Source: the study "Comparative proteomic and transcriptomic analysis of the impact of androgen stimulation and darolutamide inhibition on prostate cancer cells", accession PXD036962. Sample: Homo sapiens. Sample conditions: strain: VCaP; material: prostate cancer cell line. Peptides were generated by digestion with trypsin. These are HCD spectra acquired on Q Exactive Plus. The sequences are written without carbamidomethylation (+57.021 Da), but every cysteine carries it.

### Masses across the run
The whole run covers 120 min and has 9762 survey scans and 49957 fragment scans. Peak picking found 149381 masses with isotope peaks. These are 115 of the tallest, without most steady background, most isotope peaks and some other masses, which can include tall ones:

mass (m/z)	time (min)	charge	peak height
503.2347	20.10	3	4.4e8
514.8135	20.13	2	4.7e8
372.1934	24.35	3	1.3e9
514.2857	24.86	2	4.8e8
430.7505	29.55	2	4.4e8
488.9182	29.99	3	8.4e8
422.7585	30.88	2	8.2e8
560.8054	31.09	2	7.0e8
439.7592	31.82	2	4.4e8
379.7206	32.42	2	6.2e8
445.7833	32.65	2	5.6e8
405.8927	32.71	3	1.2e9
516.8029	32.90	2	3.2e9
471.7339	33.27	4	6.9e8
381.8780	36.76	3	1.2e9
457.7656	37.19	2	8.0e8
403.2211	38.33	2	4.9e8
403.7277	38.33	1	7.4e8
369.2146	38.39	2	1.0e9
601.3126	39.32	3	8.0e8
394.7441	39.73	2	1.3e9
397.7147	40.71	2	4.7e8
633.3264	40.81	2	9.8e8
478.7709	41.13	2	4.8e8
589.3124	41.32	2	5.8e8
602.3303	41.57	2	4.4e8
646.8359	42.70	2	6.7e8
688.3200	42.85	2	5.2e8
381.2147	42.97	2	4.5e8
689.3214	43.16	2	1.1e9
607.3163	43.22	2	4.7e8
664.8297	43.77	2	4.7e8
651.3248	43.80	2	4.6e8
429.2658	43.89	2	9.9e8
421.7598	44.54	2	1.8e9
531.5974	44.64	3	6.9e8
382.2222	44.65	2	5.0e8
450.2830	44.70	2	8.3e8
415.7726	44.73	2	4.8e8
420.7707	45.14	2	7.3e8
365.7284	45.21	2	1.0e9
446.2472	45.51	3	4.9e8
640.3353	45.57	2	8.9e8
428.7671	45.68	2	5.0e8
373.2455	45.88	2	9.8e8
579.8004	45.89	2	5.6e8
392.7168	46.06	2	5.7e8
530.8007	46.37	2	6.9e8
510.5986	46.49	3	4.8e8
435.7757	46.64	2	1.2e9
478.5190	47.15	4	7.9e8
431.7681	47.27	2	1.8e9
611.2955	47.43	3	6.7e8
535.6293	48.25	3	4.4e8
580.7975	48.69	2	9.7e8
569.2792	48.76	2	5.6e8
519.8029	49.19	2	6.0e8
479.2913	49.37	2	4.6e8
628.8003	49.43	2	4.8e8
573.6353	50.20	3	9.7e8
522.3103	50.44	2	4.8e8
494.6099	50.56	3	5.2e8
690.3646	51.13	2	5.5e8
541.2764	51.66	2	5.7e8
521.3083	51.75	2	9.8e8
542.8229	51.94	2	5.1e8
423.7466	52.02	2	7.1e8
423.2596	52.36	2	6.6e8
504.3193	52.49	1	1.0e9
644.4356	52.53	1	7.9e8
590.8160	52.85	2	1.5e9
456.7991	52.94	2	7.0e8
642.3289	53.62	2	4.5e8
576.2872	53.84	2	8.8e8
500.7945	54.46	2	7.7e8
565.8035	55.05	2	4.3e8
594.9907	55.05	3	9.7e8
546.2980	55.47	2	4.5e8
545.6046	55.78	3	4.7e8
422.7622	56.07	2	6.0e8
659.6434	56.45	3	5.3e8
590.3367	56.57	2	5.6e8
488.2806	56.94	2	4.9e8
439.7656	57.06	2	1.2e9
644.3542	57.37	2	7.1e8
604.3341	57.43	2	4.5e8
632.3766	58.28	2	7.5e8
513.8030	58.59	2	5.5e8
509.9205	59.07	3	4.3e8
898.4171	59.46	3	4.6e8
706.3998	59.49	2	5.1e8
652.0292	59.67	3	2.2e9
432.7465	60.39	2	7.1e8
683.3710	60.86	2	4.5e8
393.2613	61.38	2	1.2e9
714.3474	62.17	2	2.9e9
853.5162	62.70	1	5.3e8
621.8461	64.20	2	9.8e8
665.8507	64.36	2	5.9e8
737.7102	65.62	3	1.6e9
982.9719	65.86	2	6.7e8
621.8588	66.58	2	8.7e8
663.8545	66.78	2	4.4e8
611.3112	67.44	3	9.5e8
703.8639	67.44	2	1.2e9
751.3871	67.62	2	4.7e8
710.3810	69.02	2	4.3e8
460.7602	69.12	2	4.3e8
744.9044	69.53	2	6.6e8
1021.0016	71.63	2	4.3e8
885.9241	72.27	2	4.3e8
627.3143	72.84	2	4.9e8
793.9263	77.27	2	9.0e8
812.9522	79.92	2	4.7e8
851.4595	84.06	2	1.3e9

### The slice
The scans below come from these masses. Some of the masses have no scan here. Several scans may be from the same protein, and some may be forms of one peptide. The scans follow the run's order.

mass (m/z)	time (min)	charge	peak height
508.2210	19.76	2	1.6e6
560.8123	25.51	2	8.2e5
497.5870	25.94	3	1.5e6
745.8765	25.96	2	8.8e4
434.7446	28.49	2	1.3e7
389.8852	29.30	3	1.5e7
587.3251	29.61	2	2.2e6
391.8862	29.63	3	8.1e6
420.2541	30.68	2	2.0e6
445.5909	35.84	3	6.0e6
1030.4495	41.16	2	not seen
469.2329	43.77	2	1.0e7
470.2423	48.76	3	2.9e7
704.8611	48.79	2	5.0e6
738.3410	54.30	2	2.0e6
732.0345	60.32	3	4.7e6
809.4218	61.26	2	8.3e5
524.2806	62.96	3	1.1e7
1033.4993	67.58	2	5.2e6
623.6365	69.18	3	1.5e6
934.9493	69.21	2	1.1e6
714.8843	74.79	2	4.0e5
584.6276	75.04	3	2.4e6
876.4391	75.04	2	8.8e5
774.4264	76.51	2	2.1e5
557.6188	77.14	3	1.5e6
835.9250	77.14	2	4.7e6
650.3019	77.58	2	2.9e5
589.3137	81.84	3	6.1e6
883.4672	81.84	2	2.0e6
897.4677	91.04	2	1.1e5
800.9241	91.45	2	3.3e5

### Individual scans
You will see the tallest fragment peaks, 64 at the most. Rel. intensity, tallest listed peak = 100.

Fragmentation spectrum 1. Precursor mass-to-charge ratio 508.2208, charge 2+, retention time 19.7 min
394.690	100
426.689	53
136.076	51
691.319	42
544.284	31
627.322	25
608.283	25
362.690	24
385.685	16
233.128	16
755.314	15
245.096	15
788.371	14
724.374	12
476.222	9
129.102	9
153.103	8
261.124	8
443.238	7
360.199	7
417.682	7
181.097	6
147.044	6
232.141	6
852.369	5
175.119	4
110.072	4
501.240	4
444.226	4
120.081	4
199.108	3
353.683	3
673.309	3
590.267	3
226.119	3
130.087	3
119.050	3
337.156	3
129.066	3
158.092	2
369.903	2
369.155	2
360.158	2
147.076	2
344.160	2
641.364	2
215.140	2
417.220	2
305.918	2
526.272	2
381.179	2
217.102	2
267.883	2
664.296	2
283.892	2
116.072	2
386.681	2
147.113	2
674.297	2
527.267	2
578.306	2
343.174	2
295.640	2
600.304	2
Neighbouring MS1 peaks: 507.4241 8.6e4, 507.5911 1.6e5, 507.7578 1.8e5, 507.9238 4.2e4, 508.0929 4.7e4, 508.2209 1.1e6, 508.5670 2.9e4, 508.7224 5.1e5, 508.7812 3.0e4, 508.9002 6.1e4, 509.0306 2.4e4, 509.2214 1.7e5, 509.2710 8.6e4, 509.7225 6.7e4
Shortlist:
1. YPM[+15.9949]TM[+15.9949]QGR (prob. 99%)
From: AT-rich interactive domain-containing protein 1A (ARID1A, O14497)
Annotated peaks: {"y1": 175.119, "y2": 232.141, "y3": 360.199, "y5": 608.283, "y6": 755.314, "y7": 852.369, "y7 2+": 426.689, "b2": 261.124, "y1-NH3": 158.092, "y3-NH3": 343.174, "y4-CH4SO": 443.238, "y5-CH4SO": 544.284, "y5-H2O": 590.267, "y5-H2O 2+": 295.640, "y6-CH4SO": 691.319, "y6-H2O 2+": 369.155, "y7-CH4SO": 788.371, "y7-CH4SO 2+": 394.690, "y7-H2O 2+": 417.682, "b3-CH4SO": 344.160, "a2": 233.128, "precursor-CH4SO 2+": 476.222, "immonium Y": 136.076}

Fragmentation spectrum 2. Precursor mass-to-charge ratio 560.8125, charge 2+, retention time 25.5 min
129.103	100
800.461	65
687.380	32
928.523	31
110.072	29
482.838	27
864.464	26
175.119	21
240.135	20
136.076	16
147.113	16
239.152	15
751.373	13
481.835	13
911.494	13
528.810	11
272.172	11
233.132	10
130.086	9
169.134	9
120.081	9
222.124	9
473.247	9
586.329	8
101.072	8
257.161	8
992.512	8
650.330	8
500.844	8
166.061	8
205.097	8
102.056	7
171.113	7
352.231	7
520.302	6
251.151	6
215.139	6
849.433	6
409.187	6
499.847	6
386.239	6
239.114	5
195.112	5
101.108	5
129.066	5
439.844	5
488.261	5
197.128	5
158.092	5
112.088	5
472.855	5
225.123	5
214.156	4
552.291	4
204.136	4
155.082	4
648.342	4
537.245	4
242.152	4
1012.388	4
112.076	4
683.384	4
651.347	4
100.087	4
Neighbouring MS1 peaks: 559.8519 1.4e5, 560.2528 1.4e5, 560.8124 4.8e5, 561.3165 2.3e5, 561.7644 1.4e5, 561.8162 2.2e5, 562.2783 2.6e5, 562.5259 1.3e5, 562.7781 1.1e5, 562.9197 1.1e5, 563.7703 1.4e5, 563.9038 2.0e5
Shortlist:
1. KQLTLQSM[+15.9949]R (prob. 99%)
From: T-box transcription factor TBX3 (TBX3, O15119)
Annotated peaks: {"y1": 175.119, "y3": 409.187, "y4": 537.245, "y5": 650.330, "y6": 751.373, "y7": 864.464, "y8": 992.512, "b2": 257.161, "y1-NH3": 158.092, "y4-CH4SO": 473.247, "y5-CH4SO": 586.329, "y6-CH4SO": 687.380, "y7-CH4SO": 800.461, "y8-CH4SO": 928.523, "b2-H2O": 239.152, "b2-NH3": 240.135, "b3-H2O": 352.231, "a1": 101.108, "precursor-CH4SO 2+": 528.810, "precursor-NH3 2+": 552.291, "immonium Q": 101.072, "immonium R-NH3": 112.088}

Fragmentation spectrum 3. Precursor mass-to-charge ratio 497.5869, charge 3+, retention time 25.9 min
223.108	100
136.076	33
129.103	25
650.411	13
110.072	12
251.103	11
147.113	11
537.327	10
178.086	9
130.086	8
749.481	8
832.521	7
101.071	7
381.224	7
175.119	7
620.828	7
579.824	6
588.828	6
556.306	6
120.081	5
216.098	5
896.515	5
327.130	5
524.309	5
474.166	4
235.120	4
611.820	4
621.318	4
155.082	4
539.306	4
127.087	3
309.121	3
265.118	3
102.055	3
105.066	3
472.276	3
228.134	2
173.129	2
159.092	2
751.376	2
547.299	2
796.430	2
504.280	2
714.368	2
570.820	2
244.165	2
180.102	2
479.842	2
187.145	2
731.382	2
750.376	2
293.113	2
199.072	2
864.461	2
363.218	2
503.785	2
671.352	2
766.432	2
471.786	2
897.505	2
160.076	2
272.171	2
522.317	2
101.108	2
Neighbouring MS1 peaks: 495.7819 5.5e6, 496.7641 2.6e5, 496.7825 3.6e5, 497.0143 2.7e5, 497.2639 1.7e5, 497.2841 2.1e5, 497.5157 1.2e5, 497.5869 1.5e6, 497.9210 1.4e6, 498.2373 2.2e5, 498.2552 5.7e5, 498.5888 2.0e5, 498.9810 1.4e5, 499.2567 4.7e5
Shortlist:
1. SYESQM[+15.9949]VIRPHK (prob. 99%)
From: StAR-related lipid transfer protein 7, mitochondrial (STARD7, Q9NQZ5)
Annotated peaks: {"y1": 147.113, "y3": 381.224, "y4": 537.327, "y5": 650.411, "y6": 749.481, "y7": 896.515, "y9 2+": 556.306, "y10 2+": 620.828, "b2": 251.103, "y1-H2O": 129.103, "y1-NH3": 130.086, "y7-CH4SO": 832.521, "y8-NH3 2+": 504.280, "y9-CH4SO 2+": 524.309, "y9-H2O 2+": 547.299, "y10-CH4SO 2+": 588.828, "y10-H2O 2+": 611.820, "a2": 223.108, "int(SQ)": 216.098, "int(PH)": 235.120, "int(YE-CO)": 265.118, "int(YE)": 293.113, "immonium Q": 101.071, "immonium K": 101.108, "immonium E": 102.055, "immonium H": 110.072, "immonium Y": 136.076}

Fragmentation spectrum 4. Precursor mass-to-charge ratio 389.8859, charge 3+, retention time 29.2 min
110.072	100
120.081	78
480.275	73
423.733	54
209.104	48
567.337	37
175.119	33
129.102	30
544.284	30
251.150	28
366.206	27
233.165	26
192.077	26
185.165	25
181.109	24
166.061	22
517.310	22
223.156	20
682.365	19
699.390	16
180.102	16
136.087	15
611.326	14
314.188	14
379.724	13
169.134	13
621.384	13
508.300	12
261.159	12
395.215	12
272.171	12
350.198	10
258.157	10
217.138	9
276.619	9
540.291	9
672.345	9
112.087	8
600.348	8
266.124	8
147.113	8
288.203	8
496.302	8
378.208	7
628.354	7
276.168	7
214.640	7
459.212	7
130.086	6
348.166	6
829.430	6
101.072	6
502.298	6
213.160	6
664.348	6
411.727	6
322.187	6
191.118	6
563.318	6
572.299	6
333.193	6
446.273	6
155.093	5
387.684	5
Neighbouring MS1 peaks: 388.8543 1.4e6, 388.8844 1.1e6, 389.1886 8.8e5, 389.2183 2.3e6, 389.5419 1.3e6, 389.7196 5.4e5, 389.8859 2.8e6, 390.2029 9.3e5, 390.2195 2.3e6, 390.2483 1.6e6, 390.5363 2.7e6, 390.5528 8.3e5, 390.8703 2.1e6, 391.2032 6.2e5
Shortlist:
1. AHLFAAERPR (prob. 99%)
From: T-box transcription factor TBX3 (TBX3, O15119)
Annotated peaks: {"y1": 175.119, "y2": 272.171, "y3 2+": 214.640, "y5": 628.354, "y6": 699.390, "y6 2+": 350.198, "y7 2+": 423.733, "y8 2+": 480.275, "y9 3+": 366.206, "b2": 209.104, "b3": 322.187, "b5": 540.291, "b6": 611.326, "y6-NH3": 682.365, "y7-NH3": 829.430, "a2": 181.109, "int(HL-CO)": 223.156, "int(LF-CO)": 233.165, "int(HL)": 251.150, "int(LF)": 261.159, "immonium H": 110.072, "immonium R-NH3": 112.087, "immonium F": 120.081}

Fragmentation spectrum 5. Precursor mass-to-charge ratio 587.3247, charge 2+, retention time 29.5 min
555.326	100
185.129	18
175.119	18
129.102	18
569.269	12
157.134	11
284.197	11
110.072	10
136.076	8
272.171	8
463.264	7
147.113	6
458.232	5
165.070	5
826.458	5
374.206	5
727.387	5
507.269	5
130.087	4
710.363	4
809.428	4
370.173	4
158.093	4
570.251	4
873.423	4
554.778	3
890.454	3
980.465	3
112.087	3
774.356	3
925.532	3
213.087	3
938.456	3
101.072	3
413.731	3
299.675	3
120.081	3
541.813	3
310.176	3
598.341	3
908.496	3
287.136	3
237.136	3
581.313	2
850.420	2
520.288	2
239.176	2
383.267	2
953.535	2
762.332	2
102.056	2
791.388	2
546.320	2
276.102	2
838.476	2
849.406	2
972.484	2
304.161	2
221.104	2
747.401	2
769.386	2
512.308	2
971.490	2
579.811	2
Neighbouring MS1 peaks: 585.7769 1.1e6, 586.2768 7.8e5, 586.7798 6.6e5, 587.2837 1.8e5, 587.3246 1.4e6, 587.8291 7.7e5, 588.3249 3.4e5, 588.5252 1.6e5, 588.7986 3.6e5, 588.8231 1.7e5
Shortlist:
1. ALVVEM[+15.9949]SRPR (prob. 99%)
From: RNA-binding protein 14 (RBM14, Q96PK6)
Annotated peaks: {"y1": 175.119, "y2": 272.171, "y6": 791.388, "y7": 890.454, "b2": 185.129, "b3": 284.197, "b4": 383.267, "b5": 512.308, "y1-NH3": 158.093, "y5-CH4SO": 598.341, "y6-CH4SO": 727.387, "y6-NH3": 774.356, "y7-CH4SO": 826.458, "y7-NH3": 873.423, "y8-NH3": 972.484, "b8-CH4SO": 838.476, "a2": 157.134, "precursor-CH4SO 2+": 555.326, "immonium E": 102.056, "immonium R-NH3": 112.087}

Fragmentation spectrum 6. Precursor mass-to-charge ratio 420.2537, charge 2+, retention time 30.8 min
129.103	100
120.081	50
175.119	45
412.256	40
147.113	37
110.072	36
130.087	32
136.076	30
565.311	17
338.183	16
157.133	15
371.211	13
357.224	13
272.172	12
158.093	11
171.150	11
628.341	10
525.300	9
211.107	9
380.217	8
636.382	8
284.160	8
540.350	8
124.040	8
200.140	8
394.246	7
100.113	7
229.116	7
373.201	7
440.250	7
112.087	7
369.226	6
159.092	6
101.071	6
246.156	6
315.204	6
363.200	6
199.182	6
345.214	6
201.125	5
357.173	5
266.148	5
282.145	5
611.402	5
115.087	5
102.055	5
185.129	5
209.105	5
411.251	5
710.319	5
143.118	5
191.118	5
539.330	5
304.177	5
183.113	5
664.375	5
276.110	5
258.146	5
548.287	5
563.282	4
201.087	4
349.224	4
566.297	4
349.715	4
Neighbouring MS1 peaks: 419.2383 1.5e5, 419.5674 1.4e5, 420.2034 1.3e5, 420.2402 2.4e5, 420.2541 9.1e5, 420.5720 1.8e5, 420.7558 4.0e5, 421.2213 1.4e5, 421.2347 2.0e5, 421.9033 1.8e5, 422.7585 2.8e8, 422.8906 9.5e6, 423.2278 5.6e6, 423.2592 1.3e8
Shortlist:
1. KEAVPPAK (prob. 65%)
2. KVEAPPAK (prob. 25%)
More than one sequence is compatible with the scan.
From: Titin (TTN, Q8WZ42), if the peptide is right
Annotated peaks (best match): {"y1": 147.113, "y3": 315.204, "y4": 412.256, "b2": 258.146, "b5": 525.300, "y1-H2O": 129.103, "y1-NH3": 130.087, "y2-H2O": 200.140, "y2-NH3": 201.125, "y4-H2O": 394.246, "precursor-H2O 2+": 411.251, "immonium E": 102.055}

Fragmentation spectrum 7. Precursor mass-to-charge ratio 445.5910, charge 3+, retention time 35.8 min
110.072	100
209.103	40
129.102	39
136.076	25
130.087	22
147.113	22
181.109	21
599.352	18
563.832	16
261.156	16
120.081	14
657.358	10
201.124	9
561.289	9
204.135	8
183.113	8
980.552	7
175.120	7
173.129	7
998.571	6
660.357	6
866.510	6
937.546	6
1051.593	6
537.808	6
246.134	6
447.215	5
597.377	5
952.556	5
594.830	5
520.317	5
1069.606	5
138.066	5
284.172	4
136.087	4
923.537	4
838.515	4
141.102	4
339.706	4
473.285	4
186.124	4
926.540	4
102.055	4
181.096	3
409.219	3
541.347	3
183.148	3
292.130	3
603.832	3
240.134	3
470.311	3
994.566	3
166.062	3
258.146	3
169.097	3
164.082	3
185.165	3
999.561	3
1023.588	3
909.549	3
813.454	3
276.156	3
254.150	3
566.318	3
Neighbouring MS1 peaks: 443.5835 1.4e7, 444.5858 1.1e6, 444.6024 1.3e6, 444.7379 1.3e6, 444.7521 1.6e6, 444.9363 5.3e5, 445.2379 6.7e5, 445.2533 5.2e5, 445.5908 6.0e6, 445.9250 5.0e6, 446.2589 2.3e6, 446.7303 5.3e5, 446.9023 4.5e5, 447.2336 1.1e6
Shortlist:
1. HASLIRPLGEGGK (prob. 99%)
From: Conserved oligomeric Golgi complex subunit 5 (COG5, Q9UP83)
Annotated peaks: {"y1": 147.113, "y2": 204.135, "y3": 261.156, "y5": 447.215, "y7": 657.358, "y8": 813.454, "y9": 926.540, "y10 2+": 520.317, "y11 2+": 563.832, "y12 2+": 599.352, "b2": 209.103, "b4": 409.219, "b6 2+": 339.706, "b9 2+": 473.285, "b10 2+": 537.808, "b11 2+": 566.318, "b12 2+": 594.830, "y1-H2O": 129.102, "y1-NH3": 130.087, "y2-H2O": 186.124, "a2": 181.109, "int(SL-CO)": 173.129, "int(SL-H2O)": 183.113, "int(SL)": 201.124, "int(SLIR)": 470.311, "immonium E": 102.055, "immonium H": 110.072}

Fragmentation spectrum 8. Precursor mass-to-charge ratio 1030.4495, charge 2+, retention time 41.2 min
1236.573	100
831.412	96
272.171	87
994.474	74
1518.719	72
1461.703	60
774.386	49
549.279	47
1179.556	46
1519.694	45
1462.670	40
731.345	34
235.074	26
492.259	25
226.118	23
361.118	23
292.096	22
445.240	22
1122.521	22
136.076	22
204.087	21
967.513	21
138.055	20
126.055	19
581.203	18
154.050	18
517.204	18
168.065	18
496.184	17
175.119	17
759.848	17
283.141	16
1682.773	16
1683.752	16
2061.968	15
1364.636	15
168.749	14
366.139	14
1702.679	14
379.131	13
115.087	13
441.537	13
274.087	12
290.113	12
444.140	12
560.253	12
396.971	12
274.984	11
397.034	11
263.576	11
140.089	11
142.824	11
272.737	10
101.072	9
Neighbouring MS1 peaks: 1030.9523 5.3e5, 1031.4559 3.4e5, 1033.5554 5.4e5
Shortlist:
1. SM[+15.9949]GSYGPQGGQYGPQGGYPR (prob. 99%)
From: AT-rich interactive domain-containing protein 1A (ARID1A, O14497)
Annotated peaks: {"y1": 175.119, "y2": 272.171, "y4": 492.259, "y5": 549.279, "y7": 774.386, "y8": 831.412, "y9": 994.474, "y10": 1122.521, "y11": 1179.556, "y12": 1236.573, "y13": 1364.636, "y14": 1461.703, "y14 2+": 731.345, "y15": 1518.719, "y15 2+": 759.848, "b2": 235.074, "b3": 292.096, "b4": 379.131, "b3-H2O": 274.087, "b4-H2O": 361.118, "b6-H2O": 581.203, "int(PQ)": 226.118, "int(GPQ)": 283.141, "immonium Q": 101.072, "immonium Y": 136.076}

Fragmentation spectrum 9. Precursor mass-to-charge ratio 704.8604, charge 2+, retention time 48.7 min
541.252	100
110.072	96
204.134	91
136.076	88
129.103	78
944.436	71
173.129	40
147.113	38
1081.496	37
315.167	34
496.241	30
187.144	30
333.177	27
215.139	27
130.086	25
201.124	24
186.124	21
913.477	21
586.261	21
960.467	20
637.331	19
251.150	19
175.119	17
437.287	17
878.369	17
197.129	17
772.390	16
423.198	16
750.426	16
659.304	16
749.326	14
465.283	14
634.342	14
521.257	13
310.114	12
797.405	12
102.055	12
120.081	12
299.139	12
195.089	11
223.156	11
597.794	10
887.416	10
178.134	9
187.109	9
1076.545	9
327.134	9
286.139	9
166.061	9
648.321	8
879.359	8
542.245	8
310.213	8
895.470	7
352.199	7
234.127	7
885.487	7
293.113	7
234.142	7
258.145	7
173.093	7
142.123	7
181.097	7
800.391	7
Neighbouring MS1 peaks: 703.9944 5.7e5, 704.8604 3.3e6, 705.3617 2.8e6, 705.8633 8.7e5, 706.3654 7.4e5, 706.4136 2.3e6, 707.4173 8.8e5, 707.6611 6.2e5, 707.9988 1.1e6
Shortlist:
1. LTIHGDLYYEGK (prob. 99%)
From: Splicing factor 3B subunit 2 (SF3B2, Q13435)
Annotated peaks: {"y1": 147.113, "y2": 204.134, "y3": 333.177, "y4": 496.241, "y5": 659.304, "y6": 772.390, "y7": 887.416, "y8": 944.436, "y9": 1081.496, "y9 2+": 541.252, "y10 2+": 597.794, "y11 2+": 648.321, "b2": 215.139, "b4": 465.283, "b6": 637.331, "b8": 913.477, "b9": 1076.545, "y1-H2O": 129.103, "y1-NH3": 130.086, "y2-H2O": 186.124, "y2-NH3": 187.109, "y3-H2O": 315.167, "b2-H2O": 197.129, "b3-H2O": 310.213, "b8-H2O": 895.470, "a2": 187.144, "a4": 437.287, "a8": 885.487, "int(HG)": 195.089, "int(IH-CO)": 223.156, "int(IH)": 251.150, "int(GDL)": 286.139, "int(YE)": 293.113, "int(YY-CO)": 299.139, "int(HGD)": 310.114, "int(YY)": 327.134, "int(TIH)": 352.199, "int(IHGD)": 423.198, "immonium E": 102.055, "immonium H": 110.072, "immonium Y": 136.076}

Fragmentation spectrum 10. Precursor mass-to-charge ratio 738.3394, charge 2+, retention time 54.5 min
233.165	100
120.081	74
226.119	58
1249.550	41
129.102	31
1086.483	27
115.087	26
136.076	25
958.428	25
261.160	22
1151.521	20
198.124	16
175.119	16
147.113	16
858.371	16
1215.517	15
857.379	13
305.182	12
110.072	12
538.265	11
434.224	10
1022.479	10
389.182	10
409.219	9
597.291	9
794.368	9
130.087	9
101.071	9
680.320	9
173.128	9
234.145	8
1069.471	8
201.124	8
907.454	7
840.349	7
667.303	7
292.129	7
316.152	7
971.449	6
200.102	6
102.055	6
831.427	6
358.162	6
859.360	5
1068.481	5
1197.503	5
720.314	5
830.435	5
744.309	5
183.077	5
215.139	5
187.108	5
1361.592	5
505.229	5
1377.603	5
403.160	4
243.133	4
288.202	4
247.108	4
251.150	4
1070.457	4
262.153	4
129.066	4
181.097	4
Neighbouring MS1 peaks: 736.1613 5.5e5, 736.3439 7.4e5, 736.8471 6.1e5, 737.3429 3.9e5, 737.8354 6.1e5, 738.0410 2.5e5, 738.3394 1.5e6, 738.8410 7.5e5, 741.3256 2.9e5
Shortlist:
1. FIEDLNM[+15.9949]YEASK (prob. 99%)
From: LIM domain-containing protein 1 (LIMD1, Q9UGP4)
Annotated peaks: {"y1": 147.113, "y2": 234.145, "y3": 305.182, "y4": 434.224, "y5": 597.291, "y7": 858.371, "y8": 971.449, "y9": 1086.483, "y10": 1215.517, "b2": 261.160, "b4": 505.229, "y1-H2O": 129.102, "y1-NH3": 130.087, "y7-CH4SO": 794.368, "y7-H2O": 840.349, "y8-CH4SO": 907.454, "y9-CH4SO": 1022.479, "y10-CH4SO": 1151.521, "y10-H2O": 1197.503, "a2": 233.165, "int(IE-CO)": 215.139, "int(IE)": 243.133, "int(IED)": 358.162, "immonium E": 102.055, "immonium F": 120.081, "immonium Y": 136.076}

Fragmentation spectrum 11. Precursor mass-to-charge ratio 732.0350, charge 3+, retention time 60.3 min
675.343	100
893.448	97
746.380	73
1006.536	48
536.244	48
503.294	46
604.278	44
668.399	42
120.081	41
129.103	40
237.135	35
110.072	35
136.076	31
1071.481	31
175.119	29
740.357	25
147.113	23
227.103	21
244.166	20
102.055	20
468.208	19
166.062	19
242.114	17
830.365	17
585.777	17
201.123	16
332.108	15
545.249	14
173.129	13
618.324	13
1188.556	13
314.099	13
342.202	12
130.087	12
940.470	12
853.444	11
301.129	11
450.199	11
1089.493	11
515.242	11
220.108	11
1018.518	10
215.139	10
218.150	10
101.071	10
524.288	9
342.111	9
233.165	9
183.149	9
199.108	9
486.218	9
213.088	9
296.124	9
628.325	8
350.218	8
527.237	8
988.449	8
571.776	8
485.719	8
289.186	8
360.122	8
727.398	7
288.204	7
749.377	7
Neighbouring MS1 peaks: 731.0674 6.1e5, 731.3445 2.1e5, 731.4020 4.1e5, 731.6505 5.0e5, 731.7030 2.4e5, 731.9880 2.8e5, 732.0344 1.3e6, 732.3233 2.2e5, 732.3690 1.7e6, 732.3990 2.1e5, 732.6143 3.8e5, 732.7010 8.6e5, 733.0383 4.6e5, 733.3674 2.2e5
Shortlist:
1. KM[+15.9949]QEAPESATVIFAGDTNLR (prob. 99%)
From: Tyrosyl-DNA phosphodiesterase 2 (TDP2, O95551)
Annotated peaks: {"y1": 175.119, "y2": 288.204, "y4": 503.294, "y5": 618.324, "y6": 675.343, "y7": 746.380, "y8": 893.448, "y9": 1006.536, "b5": 604.278, "b7": 830.365, "b9": 988.449, "b10": 1089.493, "b10 2+": 545.249, "b11": 1188.556, "b8-H2O 2+": 450.199, "b9-H2O 2+": 485.719, "b10-H2O": 1071.481, "b10-H2O 2+": 536.244, "b11-H2O 2+": 585.777, "int(TV-CO)": 173.129, "int(PE-CO)": 199.108, "int(TV)": 201.123, "int(PE)": 227.103, "int(PESAT)": 486.218, "immonium Q": 101.071, "immonium E": 102.055, "immonium F": 120.081}

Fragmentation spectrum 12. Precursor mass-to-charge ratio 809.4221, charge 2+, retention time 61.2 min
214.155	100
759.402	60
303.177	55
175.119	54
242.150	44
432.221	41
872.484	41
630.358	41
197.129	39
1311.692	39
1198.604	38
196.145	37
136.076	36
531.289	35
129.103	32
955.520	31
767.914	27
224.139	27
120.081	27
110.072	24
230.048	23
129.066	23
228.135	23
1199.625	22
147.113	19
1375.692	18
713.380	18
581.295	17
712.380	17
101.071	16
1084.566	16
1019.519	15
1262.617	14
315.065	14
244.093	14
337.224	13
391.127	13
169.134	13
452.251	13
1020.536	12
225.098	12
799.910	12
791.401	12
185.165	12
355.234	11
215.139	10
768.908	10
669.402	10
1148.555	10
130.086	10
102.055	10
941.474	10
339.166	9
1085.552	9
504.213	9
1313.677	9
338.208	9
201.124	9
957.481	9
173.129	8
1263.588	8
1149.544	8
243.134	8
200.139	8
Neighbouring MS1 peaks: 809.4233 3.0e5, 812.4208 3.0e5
Shortlist:
1. QILNEM[+15.9949]LEVVEQR with an M+1 precursor (prob. 99%)
From: [F-actin]-monooxygenase MICAL3 (MICAL3, Q7RTP6)
Annotated peaks: {"y1": 175.119, "y2": 303.177, "y3": 432.221, "y4": 531.289, "y5": 630.358, "y6": 759.402, "y7": 872.484, "y8": 1019.519, "y9": 1148.555, "y10": 1262.617, "y11": 1375.692, "b2": 242.150, "b3": 355.234, "y8-CH4SO": 955.520, "y9-CH4SO": 1084.566, "y10-CH4SO": 1198.604, "y11-CH4SO": 1311.692, "b2-H2O": 224.139, "b3-H2O": 337.224, "b3-NH3": 338.208, "b4-NH3": 452.251, "b5-NH3": 581.295, "a1": 101.071, "a2": 214.155, "precursor-H2O 2+": 799.910, "int(LN-CO)": 200.139, "int(LE-CO)": 215.139, "int(LN)": 228.135, "int(LE)": 243.134, "int(NE)": 244.093, "int(NEM[+15.9949])": 391.127, "int(LNEM[+15.9949])": 504.213, "immonium E": 102.055}

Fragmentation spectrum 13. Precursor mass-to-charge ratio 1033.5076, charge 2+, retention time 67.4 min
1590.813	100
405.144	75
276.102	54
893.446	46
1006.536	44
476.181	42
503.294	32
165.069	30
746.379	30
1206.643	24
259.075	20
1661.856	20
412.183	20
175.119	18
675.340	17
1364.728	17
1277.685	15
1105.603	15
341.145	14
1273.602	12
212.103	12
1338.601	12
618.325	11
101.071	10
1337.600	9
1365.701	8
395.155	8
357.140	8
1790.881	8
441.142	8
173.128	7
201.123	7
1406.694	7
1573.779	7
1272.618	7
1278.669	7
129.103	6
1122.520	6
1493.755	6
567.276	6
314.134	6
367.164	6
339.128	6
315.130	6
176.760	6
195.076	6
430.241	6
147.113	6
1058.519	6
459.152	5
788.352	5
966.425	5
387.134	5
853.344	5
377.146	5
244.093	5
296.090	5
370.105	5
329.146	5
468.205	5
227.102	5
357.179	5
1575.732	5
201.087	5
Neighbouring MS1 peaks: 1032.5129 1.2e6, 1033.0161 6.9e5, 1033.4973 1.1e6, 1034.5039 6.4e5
Compared with scan 11, the neutral mass is about 128.08 Da lighter. Shared peaks include that scan's y1, y4, y5, y6, y7, y8 and y9.
Shortlist:
1. M[+15.9949]QEAPESATVIFAGDTNLR (prob. 90%)
From: Tyrosyl-DNA phosphodiesterase 2 (TDP2, O95551)
Annotated peaks: {"y1": 175.119, "y4": 503.294, "y5": 618.325, "y6": 675.340, "y7": 746.379, "y8": 893.446, "y9": 1006.536, "y10": 1105.603, "y11": 1206.643, "y12": 1277.685, "y13": 1364.728, "y14": 1493.755, "y15": 1590.813, "y16": 1661.856, "y17": 1790.881, "b2": 276.102, "b3": 405.144, "b4": 476.181, "y15-NH3": 1573.779, "b2-CH4SO": 212.103, "b2-NH3": 259.075, "b3-CH4SO": 341.145, "b3-H2O": 387.134, "b4-CH4SO": 412.183, "b4-NH3": 459.152, "a3": 377.146, "int(TV-CO)": 173.128, "int(EA)": 201.087, "int(TV)": 201.123, "int(PE)": 227.102, "int(AGD)": 244.093, "int(PES)": 314.134, "int(QEA)": 329.146, "immonium Q": 101.071}

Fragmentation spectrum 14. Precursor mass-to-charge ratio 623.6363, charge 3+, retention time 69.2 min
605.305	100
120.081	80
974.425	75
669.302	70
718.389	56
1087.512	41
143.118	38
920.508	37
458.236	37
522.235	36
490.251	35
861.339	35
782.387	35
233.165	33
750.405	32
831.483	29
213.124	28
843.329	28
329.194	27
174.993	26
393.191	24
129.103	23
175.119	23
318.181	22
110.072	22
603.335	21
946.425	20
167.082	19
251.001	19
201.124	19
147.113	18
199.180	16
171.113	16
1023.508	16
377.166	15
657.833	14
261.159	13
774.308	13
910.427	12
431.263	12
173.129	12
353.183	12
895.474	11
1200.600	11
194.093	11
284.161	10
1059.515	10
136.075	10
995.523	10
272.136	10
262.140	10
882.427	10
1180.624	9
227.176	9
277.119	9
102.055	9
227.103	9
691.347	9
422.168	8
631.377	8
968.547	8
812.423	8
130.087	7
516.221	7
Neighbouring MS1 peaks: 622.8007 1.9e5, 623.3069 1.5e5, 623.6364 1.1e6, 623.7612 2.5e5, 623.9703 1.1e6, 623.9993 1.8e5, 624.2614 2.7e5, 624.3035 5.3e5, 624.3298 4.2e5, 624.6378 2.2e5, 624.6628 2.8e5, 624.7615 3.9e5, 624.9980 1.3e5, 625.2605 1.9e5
Shortlist:
1. DRPM[+15.9949]EESLLLFEAM[+15.9949]R (prob. 99%)
From: Glutamine--tRNA ligase (QARS1, P47897)
Annotated peaks: {"y1": 175.119, "y3": 393.191, "y4": 522.235, "y5": 669.302, "y6": 782.387, "y7": 895.474, "b2": 272.136, "b4": 516.221, "b6": 774.308, "b7": 861.339, "b8": 974.425, "b9": 1087.512, "b10": 1200.600, "y3-CH4SO": 329.194, "y4-CH4SO": 458.236, "y5-CH4SO": 605.305, "y6-CH4SO": 718.389, "b7-H2O": 843.329, "b7-H2O 2+": 422.168, "b8-CH4SO": 910.427, "b9-CH4SO": 1023.508, "a8": 946.425, "a9": 1059.515, "immonium E": 102.055, "immonium F": 120.081}

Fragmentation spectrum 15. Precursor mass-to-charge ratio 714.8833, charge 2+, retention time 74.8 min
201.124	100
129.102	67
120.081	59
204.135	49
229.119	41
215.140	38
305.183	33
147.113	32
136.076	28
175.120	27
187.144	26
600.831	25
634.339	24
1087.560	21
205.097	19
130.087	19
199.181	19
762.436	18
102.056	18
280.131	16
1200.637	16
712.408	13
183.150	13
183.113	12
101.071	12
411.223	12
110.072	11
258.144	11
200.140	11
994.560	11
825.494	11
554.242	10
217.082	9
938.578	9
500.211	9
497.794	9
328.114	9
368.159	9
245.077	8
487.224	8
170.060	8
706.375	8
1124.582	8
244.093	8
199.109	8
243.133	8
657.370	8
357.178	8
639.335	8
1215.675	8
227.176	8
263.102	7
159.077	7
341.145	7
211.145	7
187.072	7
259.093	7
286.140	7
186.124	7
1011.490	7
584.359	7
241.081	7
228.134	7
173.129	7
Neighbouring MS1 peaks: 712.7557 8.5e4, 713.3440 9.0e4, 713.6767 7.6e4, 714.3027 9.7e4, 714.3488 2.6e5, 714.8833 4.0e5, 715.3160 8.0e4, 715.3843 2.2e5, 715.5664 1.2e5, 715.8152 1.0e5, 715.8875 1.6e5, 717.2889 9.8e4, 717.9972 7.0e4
Shortlist:
1. DLLDD[-18.0106]LKSELTGK (prob. 45%)
2. DLLD[-18.0106]DLKSELTGK (prob. 40%)
The site of the modification is ambiguous.
From: Annexin A5 (ANXA5, P08758)
Annotated peaks (best match): {"y1": 147.113, "y2": 204.135, "y3": 305.183, "y6": 634.339, "y7": 762.436, "y10": 1087.560, "y11": 1200.637, "y11 2+": 600.831, "y12 2+": 657.370, "b2": 229.119, "b5": 554.242, "b9": 1011.490, "b10": 1124.582, "y1-H2O": 129.102, "y1-NH3": 130.087, "y2-H2O": 186.124, "a2": 201.124, "precursor-NH3 2+": 706.375, "immonium E": 102.056}

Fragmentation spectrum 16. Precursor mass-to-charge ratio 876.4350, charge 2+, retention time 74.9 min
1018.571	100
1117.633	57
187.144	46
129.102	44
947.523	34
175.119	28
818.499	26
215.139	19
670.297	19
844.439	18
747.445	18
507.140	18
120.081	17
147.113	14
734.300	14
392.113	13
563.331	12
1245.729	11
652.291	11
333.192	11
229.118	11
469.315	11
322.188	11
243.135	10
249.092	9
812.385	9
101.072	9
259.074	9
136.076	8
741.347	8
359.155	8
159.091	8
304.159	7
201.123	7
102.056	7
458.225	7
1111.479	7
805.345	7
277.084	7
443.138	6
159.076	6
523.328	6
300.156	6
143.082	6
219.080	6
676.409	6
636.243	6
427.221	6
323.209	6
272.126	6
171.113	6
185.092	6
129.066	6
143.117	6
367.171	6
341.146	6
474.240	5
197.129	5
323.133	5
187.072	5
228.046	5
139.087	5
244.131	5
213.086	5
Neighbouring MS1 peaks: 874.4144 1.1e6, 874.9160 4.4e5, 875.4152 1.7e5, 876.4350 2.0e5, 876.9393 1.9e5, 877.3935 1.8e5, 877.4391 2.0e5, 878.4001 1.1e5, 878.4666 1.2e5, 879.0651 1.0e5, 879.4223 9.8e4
Shortlist:
1. M[+15.9949]EDDKVAEAAIQIFR (prob. 99%)
From: Sister chromatid cohesion protein PDS5 homolog A (PDS5A, Q29RF7)
Annotated peaks: {"y1": 175.119, "y2": 322.188, "y4": 563.331, "y5": 676.409, "y6": 747.445, "y7": 818.499, "y8": 947.523, "y9": 1018.571, "y10": 1117.633, "y11": 1245.729, "b2": 277.084, "b3": 392.113, "b4": 507.140, "b6": 734.300, "b7": 805.345, "b2-CH4SO": 213.086, "b2-H2O": 259.074, "b4-CH4SO": 443.138, "b7-CH4SO": 741.347, "a2": 249.092, "precursor-CH4SO 2+": 844.439, "int(AA)": 143.082, "int(VA-CO)": 143.117, "int(VA)": 171.113, "int(DK)": 244.131, "int(AEA)": 272.126, "int(VAE)": 300.156, "int(DDK)": 359.155, "int(DDKV)": 458.225, "immonium Q": 101.072, "immonium E": 102.056, "immonium F": 120.081}

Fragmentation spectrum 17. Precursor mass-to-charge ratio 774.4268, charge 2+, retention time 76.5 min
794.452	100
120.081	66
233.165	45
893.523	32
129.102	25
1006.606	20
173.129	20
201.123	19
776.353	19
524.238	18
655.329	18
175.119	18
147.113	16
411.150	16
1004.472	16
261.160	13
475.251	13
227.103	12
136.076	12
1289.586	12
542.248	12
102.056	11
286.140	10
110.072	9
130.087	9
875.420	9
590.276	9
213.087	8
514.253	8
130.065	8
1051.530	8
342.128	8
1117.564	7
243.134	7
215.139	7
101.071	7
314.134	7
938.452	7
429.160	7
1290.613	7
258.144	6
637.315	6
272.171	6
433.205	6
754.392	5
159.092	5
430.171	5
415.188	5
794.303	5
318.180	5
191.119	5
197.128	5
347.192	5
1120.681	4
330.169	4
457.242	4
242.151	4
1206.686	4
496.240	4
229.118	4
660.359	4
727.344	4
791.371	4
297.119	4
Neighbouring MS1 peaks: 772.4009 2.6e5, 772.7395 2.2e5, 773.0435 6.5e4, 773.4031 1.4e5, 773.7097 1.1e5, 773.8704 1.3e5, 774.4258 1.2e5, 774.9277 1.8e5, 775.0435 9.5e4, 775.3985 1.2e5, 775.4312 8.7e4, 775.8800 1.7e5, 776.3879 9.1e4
Shortlist:
1. DPESLLVPAPLSGPR (prob. 99%)
From: Nonsense-mediated mRNA decay factor SMG8 (SMG8, Q8ND04)
Annotated peaks: {"y1": 175.119, "y2": 272.171, "y8": 794.452, "y9": 893.523, "y10": 1006.606, "b2": 213.087, "b3": 342.128, "b4": 429.160, "b5": 542.248, "b6": 655.329, "b7": 754.392, "b4-H2O": 411.150, "b5-H2O": 524.238, "b6-H2O": 637.315, "a3": 314.134, "a5": 514.253, "int(LSG)": 258.144, "int(ESL)": 330.169, "immonium E": 102.056}

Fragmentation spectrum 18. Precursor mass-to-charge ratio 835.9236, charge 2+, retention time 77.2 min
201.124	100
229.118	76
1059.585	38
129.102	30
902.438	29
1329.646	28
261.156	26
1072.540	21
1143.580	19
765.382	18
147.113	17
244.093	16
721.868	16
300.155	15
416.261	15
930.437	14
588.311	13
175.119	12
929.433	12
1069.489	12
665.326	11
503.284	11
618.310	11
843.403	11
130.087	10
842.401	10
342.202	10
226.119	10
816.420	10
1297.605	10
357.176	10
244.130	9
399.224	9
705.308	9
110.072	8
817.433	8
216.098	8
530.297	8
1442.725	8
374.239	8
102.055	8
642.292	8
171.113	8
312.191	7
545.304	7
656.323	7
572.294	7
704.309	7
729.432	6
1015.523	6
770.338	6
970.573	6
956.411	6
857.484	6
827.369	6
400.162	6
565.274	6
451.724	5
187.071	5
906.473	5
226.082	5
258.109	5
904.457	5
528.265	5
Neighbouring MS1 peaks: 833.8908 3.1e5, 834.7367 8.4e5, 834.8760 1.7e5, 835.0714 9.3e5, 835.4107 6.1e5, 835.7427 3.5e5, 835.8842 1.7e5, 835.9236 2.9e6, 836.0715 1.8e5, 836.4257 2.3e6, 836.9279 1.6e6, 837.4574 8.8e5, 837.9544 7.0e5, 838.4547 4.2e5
Shortlist:
1. DILGEAGLHFDELNK (prob. 99%)
From: Intraflagellar transport protein 20 homolog (IFT20, Q8IY31)
Annotated peaks: {"y1": 147.113, "y2": 261.156, "y3": 374.239, "y4": 503.284, "y5": 618.310, "y6": 765.382, "y7": 902.438, "y7 2+": 451.724, "y8": 1015.523, "y9": 1072.540, "y10": 1143.580, "y10 2+": 572.294, "y12": 1329.646, "y12 2+": 665.326, "y13": 1442.725, "y13 2+": 721.868, "b2": 229.118, "b3": 342.202, "b4": 399.224, "b5": 528.265, "b7": 656.323, "b9": 906.473, "b12": 1297.605, "y1-H2O": 129.102, "y1-NH3": 130.087, "y2-NH3": 244.130, "a2": 201.124, "int(LG)": 171.113, "int(GE)": 187.071, "int(GEA)": 258.109, "int(LGE)": 300.155, "int(HFD)": 400.162, "immonium E": 102.055, "immonium H": 110.072}
Likely also present: NELM[+15.9949]YQLEQDHDLQAILQER, charge 3, m/z 834.74; its peaks: y1 175.119, b2 244.093, b3 357.176, y4 545.304, y7 857.484, y8 970.573

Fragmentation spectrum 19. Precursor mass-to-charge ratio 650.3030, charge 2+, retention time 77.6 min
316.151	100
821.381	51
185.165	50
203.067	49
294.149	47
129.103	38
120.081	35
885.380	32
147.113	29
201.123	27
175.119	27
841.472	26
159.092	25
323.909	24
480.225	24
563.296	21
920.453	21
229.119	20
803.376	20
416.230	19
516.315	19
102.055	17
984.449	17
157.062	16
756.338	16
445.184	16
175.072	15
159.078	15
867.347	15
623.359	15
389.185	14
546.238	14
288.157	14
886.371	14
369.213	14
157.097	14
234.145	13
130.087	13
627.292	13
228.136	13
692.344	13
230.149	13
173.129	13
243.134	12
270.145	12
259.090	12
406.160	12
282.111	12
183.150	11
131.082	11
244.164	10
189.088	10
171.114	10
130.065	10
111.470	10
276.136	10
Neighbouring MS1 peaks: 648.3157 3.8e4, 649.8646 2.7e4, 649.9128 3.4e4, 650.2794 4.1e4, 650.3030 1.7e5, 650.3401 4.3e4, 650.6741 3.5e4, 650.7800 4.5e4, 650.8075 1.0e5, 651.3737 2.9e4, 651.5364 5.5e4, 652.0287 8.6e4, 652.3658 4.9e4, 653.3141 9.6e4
Shortlist:
1. SDLVEEFWM[+15.9949]K (prob. 99%)
From: [F-actin]-monooxygenase MICAL3 (MICAL3, Q7RTP6)
Annotated peaks: {"y1": 147.113, "y2": 294.149, "y3": 480.225, "y4": 627.292, "y5": 756.338, "y6": 885.380, "y7": 984.449, "b2": 203.067, "b3": 316.151, "y1-H2O": 129.103, "y1-NH3": 130.087, "y2-CH4SO": 230.149, "y2-H2O": 276.136, "y3-CH4SO": 416.230, "y4-CH4SO": 563.296, "y5-CH4SO": 692.344, "y6-CH4SO": 821.381, "y7-CH4SO": 920.453, "a2": 175.072, "a3": 288.157, "int(EEF)": 406.160, "immonium E": 102.055, "immonium F": 120.081, "immonium W": 159.092}

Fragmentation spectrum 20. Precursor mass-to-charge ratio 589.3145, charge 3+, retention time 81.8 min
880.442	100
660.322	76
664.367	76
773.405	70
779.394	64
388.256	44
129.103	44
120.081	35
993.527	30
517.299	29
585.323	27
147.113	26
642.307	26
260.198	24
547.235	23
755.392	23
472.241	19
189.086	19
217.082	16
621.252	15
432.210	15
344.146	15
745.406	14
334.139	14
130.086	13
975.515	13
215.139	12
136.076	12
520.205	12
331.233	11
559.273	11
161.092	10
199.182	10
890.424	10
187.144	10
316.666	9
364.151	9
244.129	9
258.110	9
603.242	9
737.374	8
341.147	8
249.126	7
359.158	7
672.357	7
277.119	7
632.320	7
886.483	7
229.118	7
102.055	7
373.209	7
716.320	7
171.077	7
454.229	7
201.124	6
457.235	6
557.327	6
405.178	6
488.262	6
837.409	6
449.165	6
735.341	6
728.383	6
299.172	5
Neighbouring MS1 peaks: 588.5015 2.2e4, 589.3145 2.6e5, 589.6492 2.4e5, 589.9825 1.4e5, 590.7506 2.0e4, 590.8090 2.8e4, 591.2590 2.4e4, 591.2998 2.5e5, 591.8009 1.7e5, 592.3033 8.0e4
Shortlist:
1. TSKDDLLLTDFEGALK (prob. 99%)
From: Rab GTPase-activating protein 1 (RABGAP1, Q9Y3P9)
Annotated peaks: {"y1": 147.113, "y2": 260.198, "y3": 331.233, "y4": 388.256, "y5": 517.299, "y6": 664.367, "y7": 779.394, "y8": 880.442, "y9": 993.527, "b2": 189.086, "b4": 432.210, "b5": 547.235, "b6": 660.322, "b7": 773.405, "b8": 886.483, "y1-H2O": 129.103, "y1-NH3": 130.086, "y9-H2O": 975.515, "y9-H2O 2+": 488.262, "b2-H2O": 171.077, "b3-H2O": 299.172, "b6-H2O": 642.307, "b7-H2O": 755.392, "a2": 161.092, "a7": 745.406, "int(LT-CO)": 187.144, "int(DL-CO)": 201.124, "int(LT)": 215.139, "int(TD)": 217.082, "int(DL)": 229.118, "int(KD)": 244.129, "int(FE-CO)": 249.126, "int(EGA)": 258.110, "int(FE)": 277.119, "int(FEG)": 334.139, "int(DDL)": 344.146, "int(KDD)": 359.158, "int(TDF)": 364.151, "int(FEGA)": 405.178, "int(DFEG)": 449.165, "int(KDDL)": 472.241, "immonium E": 102.055, "immonium F": 120.081}

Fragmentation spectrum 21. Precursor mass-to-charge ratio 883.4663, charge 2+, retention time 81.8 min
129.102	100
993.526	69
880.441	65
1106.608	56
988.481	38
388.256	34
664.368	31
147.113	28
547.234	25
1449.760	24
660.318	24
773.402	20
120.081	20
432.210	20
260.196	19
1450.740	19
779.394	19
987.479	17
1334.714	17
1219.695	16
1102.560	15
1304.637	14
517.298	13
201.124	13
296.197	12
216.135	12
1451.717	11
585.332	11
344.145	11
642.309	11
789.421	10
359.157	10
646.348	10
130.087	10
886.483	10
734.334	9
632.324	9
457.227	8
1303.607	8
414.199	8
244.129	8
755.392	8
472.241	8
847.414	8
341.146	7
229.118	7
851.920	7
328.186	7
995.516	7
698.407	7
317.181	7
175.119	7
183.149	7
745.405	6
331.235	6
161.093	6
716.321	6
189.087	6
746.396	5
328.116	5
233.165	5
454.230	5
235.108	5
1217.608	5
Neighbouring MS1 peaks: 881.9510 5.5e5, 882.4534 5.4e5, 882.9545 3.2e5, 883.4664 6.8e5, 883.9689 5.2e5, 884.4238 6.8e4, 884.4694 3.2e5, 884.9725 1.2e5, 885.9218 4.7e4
The same neutral mass as scan 20, in a different charge state and at about the same time. Recurring here: scan 20's y2, y3, y4, y5, y6, y7, y8 and y9.
Shortlist:
1. TSKDDLLLTDFEGALK (prob. 99%)
From: Rab GTPase-activating protein 1 (RABGAP1, Q9Y3P9)
Annotated peaks: {"y1": 147.113, "y2": 260.196, "y3": 331.235, "y4": 388.256, "y5": 517.298, "y6": 664.368, "y7": 779.394, "y8": 880.441, "y9": 993.526, "y10": 1106.608, "y11": 1219.695, "y12": 1334.714, "y13": 1449.760, "y14 2+": 789.421, "b2": 189.087, "b3": 317.181, "b4": 432.210, "b5": 547.234, "b6": 660.318, "b7": 773.402, "b8": 886.483, "b10": 1102.560, "y1-H2O": 129.102, "y1-NH3": 130.087, "y6-H2O": 646.348, "b4-H2O": 414.199, "b6-H2O": 642.309, "b7-H2O": 755.392, "a2": 161.093, "a6": 632.324, "a7": 745.405, "int(DL-CO)": 201.124, "int(SK)": 216.135, "int(DL)": 229.118, "int(KD)": 244.129, "int(DDL)": 344.145, "int(KDD)": 359.157, "int(DDLL)": 457.227, "int(KDDL)": 472.241, "immonium F": 120.081}

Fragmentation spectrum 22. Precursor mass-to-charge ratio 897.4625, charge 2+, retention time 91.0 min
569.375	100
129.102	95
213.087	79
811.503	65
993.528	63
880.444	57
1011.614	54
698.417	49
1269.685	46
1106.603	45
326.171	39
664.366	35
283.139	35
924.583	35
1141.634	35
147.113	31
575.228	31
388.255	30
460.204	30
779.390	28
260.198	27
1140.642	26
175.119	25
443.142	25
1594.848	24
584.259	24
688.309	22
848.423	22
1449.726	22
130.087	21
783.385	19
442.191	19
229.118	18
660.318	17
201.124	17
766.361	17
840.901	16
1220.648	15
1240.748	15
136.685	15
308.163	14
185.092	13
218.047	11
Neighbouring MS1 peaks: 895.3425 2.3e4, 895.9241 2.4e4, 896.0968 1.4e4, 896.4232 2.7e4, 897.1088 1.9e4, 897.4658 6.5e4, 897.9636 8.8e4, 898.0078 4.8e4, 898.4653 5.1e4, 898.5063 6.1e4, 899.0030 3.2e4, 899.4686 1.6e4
Relative to scan 20, the neutral mass is about 27.99 Da heavier. Shared peaks include scan 20's y1, y2, y4, y6, y7, y8 and y9. Shifted by that mass: scan 20's b4 to 460.204, b5 to 575.228, b6 to 688.309.
Shortlist:
1. [+27.9949]-TSKDDLLLTDFEGALK (prob. 65%)
2. TS[+27.9949]KDDLLLTDFEGALK (prob. 10%)
3. T[+27.9949]SKDDLLLTDFEGALK (prob. 5%)
The site of the modification is ambiguous.
From: Rab GTPase-activating protein 1 (RABGAP1, Q9Y3P9)
Annotated peaks (best match): {"y1": 147.113, "y2": 260.198, "y4": 388.255, "y6": 664.366, "y7": 779.390, "y8": 880.444, "y9": 993.528, "y10": 1106.603, "y13": 1449.726, "b4": 460.204, "b5": 575.228, "b6": 688.309, "y1-H2O": 129.102, "y1-NH3": 130.087, "b4-H2O": 442.191, "b7-H2O": 783.385, "a6": 660.318}

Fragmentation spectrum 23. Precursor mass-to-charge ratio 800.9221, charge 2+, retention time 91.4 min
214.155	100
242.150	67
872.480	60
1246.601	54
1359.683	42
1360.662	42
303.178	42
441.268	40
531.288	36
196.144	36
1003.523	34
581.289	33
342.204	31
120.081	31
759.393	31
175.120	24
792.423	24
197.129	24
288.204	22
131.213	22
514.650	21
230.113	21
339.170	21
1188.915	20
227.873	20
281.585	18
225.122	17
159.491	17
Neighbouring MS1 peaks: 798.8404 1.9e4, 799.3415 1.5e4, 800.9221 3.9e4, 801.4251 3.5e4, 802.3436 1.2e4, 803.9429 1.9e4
Shortlist:
1. QILNEMLEVVEQR (prob. 99%)
From: [F-actin]-monooxygenase MICAL3 (MICAL3, Q7RTP6)
Annotated peaks: {"y1": 175.120, "y2": 303.178, "y4": 531.288, "y6": 759.393, "y7": 872.480, "y8": 1003.523, "y10": 1246.601, "y11": 1359.683, "b2": 242.150, "b2-NH3": 225.122, "b5-NH3": 581.289, "a2": 214.155, "int(LEV)": 342.204, "int(LEVV)": 441.268}

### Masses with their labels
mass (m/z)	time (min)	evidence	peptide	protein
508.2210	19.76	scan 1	YPM[+15.9949]TM[+15.9949]QGR	ARID1A
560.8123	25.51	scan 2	KQLTLQSM[+15.9949]R	TBX3
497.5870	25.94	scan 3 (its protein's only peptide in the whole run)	SYESQM[+15.9949]VIRPHK	STARD7 (rests on one peptide)
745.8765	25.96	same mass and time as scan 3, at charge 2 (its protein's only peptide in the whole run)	SYESQM[+15.9949]VIRPHK	STARD7 (rests on one peptide)
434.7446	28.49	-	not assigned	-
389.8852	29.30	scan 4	AHLFAAERPR	TBX3
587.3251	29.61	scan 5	ALVVEM[+15.9949]SRPR	RBM14
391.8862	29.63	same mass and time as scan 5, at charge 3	ALVVEM[+15.9949]SRPR	RBM14
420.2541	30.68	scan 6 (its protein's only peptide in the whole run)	KEAVPPAK (uncertain)	TTN, if the peptide is right (rests on one peptide)
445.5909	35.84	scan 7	HASLIRPLGEGGK	COG5
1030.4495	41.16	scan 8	SM[+15.9949]GSYGPQGGQYGPQGGYPR	ARID1A
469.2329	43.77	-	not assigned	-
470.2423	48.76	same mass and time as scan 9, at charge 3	LTIHGDLYYEGK	SF3B2
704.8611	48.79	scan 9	LTIHGDLYYEGK	SF3B2
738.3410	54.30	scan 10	FIEDLNM[+15.9949]YEASK	LIMD1
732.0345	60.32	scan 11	KM[+15.9949]QEAPESATVIFAGDTNLR	TDP2
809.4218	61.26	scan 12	QILNEM[+15.9949]LEVVEQR with an M+1 precursor	MICAL3
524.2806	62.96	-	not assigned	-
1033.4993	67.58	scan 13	M[+15.9949]QEAPESATVIFAGDTNLR	TDP2
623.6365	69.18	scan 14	DRPM[+15.9949]EESLLLFEAM[+15.9949]R	QARS1
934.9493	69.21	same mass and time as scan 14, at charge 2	DRPM[+15.9949]EESLLLFEAM[+15.9949]R	QARS1
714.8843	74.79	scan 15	DLLDD[-18.0106]LKSELTGK (site uncertain)	ANXA5
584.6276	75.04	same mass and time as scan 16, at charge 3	M[+15.9949]EDDKVAEAAIQIFR	PDS5A
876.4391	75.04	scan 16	M[+15.9949]EDDKVAEAAIQIFR	PDS5A
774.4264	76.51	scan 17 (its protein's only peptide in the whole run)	DPESLLVPAPLSGPR	SMG8 (rests on one peptide)
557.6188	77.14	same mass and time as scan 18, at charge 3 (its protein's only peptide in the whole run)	DILGEAGLHFDELNK	IFT20 (rests on one peptide)
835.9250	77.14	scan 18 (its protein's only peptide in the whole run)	DILGEAGLHFDELNK	IFT20 (rests on one peptide)
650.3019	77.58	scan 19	SDLVEEFWM[+15.9949]K	MICAL3
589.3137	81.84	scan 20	TSKDDLLLTDFEGALK	RABGAP1
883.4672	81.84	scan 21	TSKDDLLLTDFEGALK	RABGAP1
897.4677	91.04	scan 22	[+27.9949]-TSKDDLLLTDFEGALK (site uncertain)	RABGAP1
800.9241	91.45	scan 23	QILNEMLEVVEQR	MICAL3

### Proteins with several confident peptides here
- Scans 1 and 8: 2 peptides of AT-rich interactive domain-containing protein 1A (ARID1A, O14497). These scans cover residues 430-437 and 792-811 of its 2285 residues.
- Scans 2 and 4: 2 peptides of T-box transcription factor TBX3 (TBX3, O15119). These scans cover residues 315-323 and 414-423 of its 743 residues.
- Scans 11 and 13: 2 peptides of Tyrosyl-DNA phosphodiesterase 2 (TDP2, O95551). These scans cover residues 247-266 of its 362 residues.
- Scans 12, 19 and 23: 2 peptides of [F-actin]-monooxygenase MICAL3 (MICAL3, Q7RTP6). These scans cover residues 1321-1330 and 1955-1967 of its 2002 residues.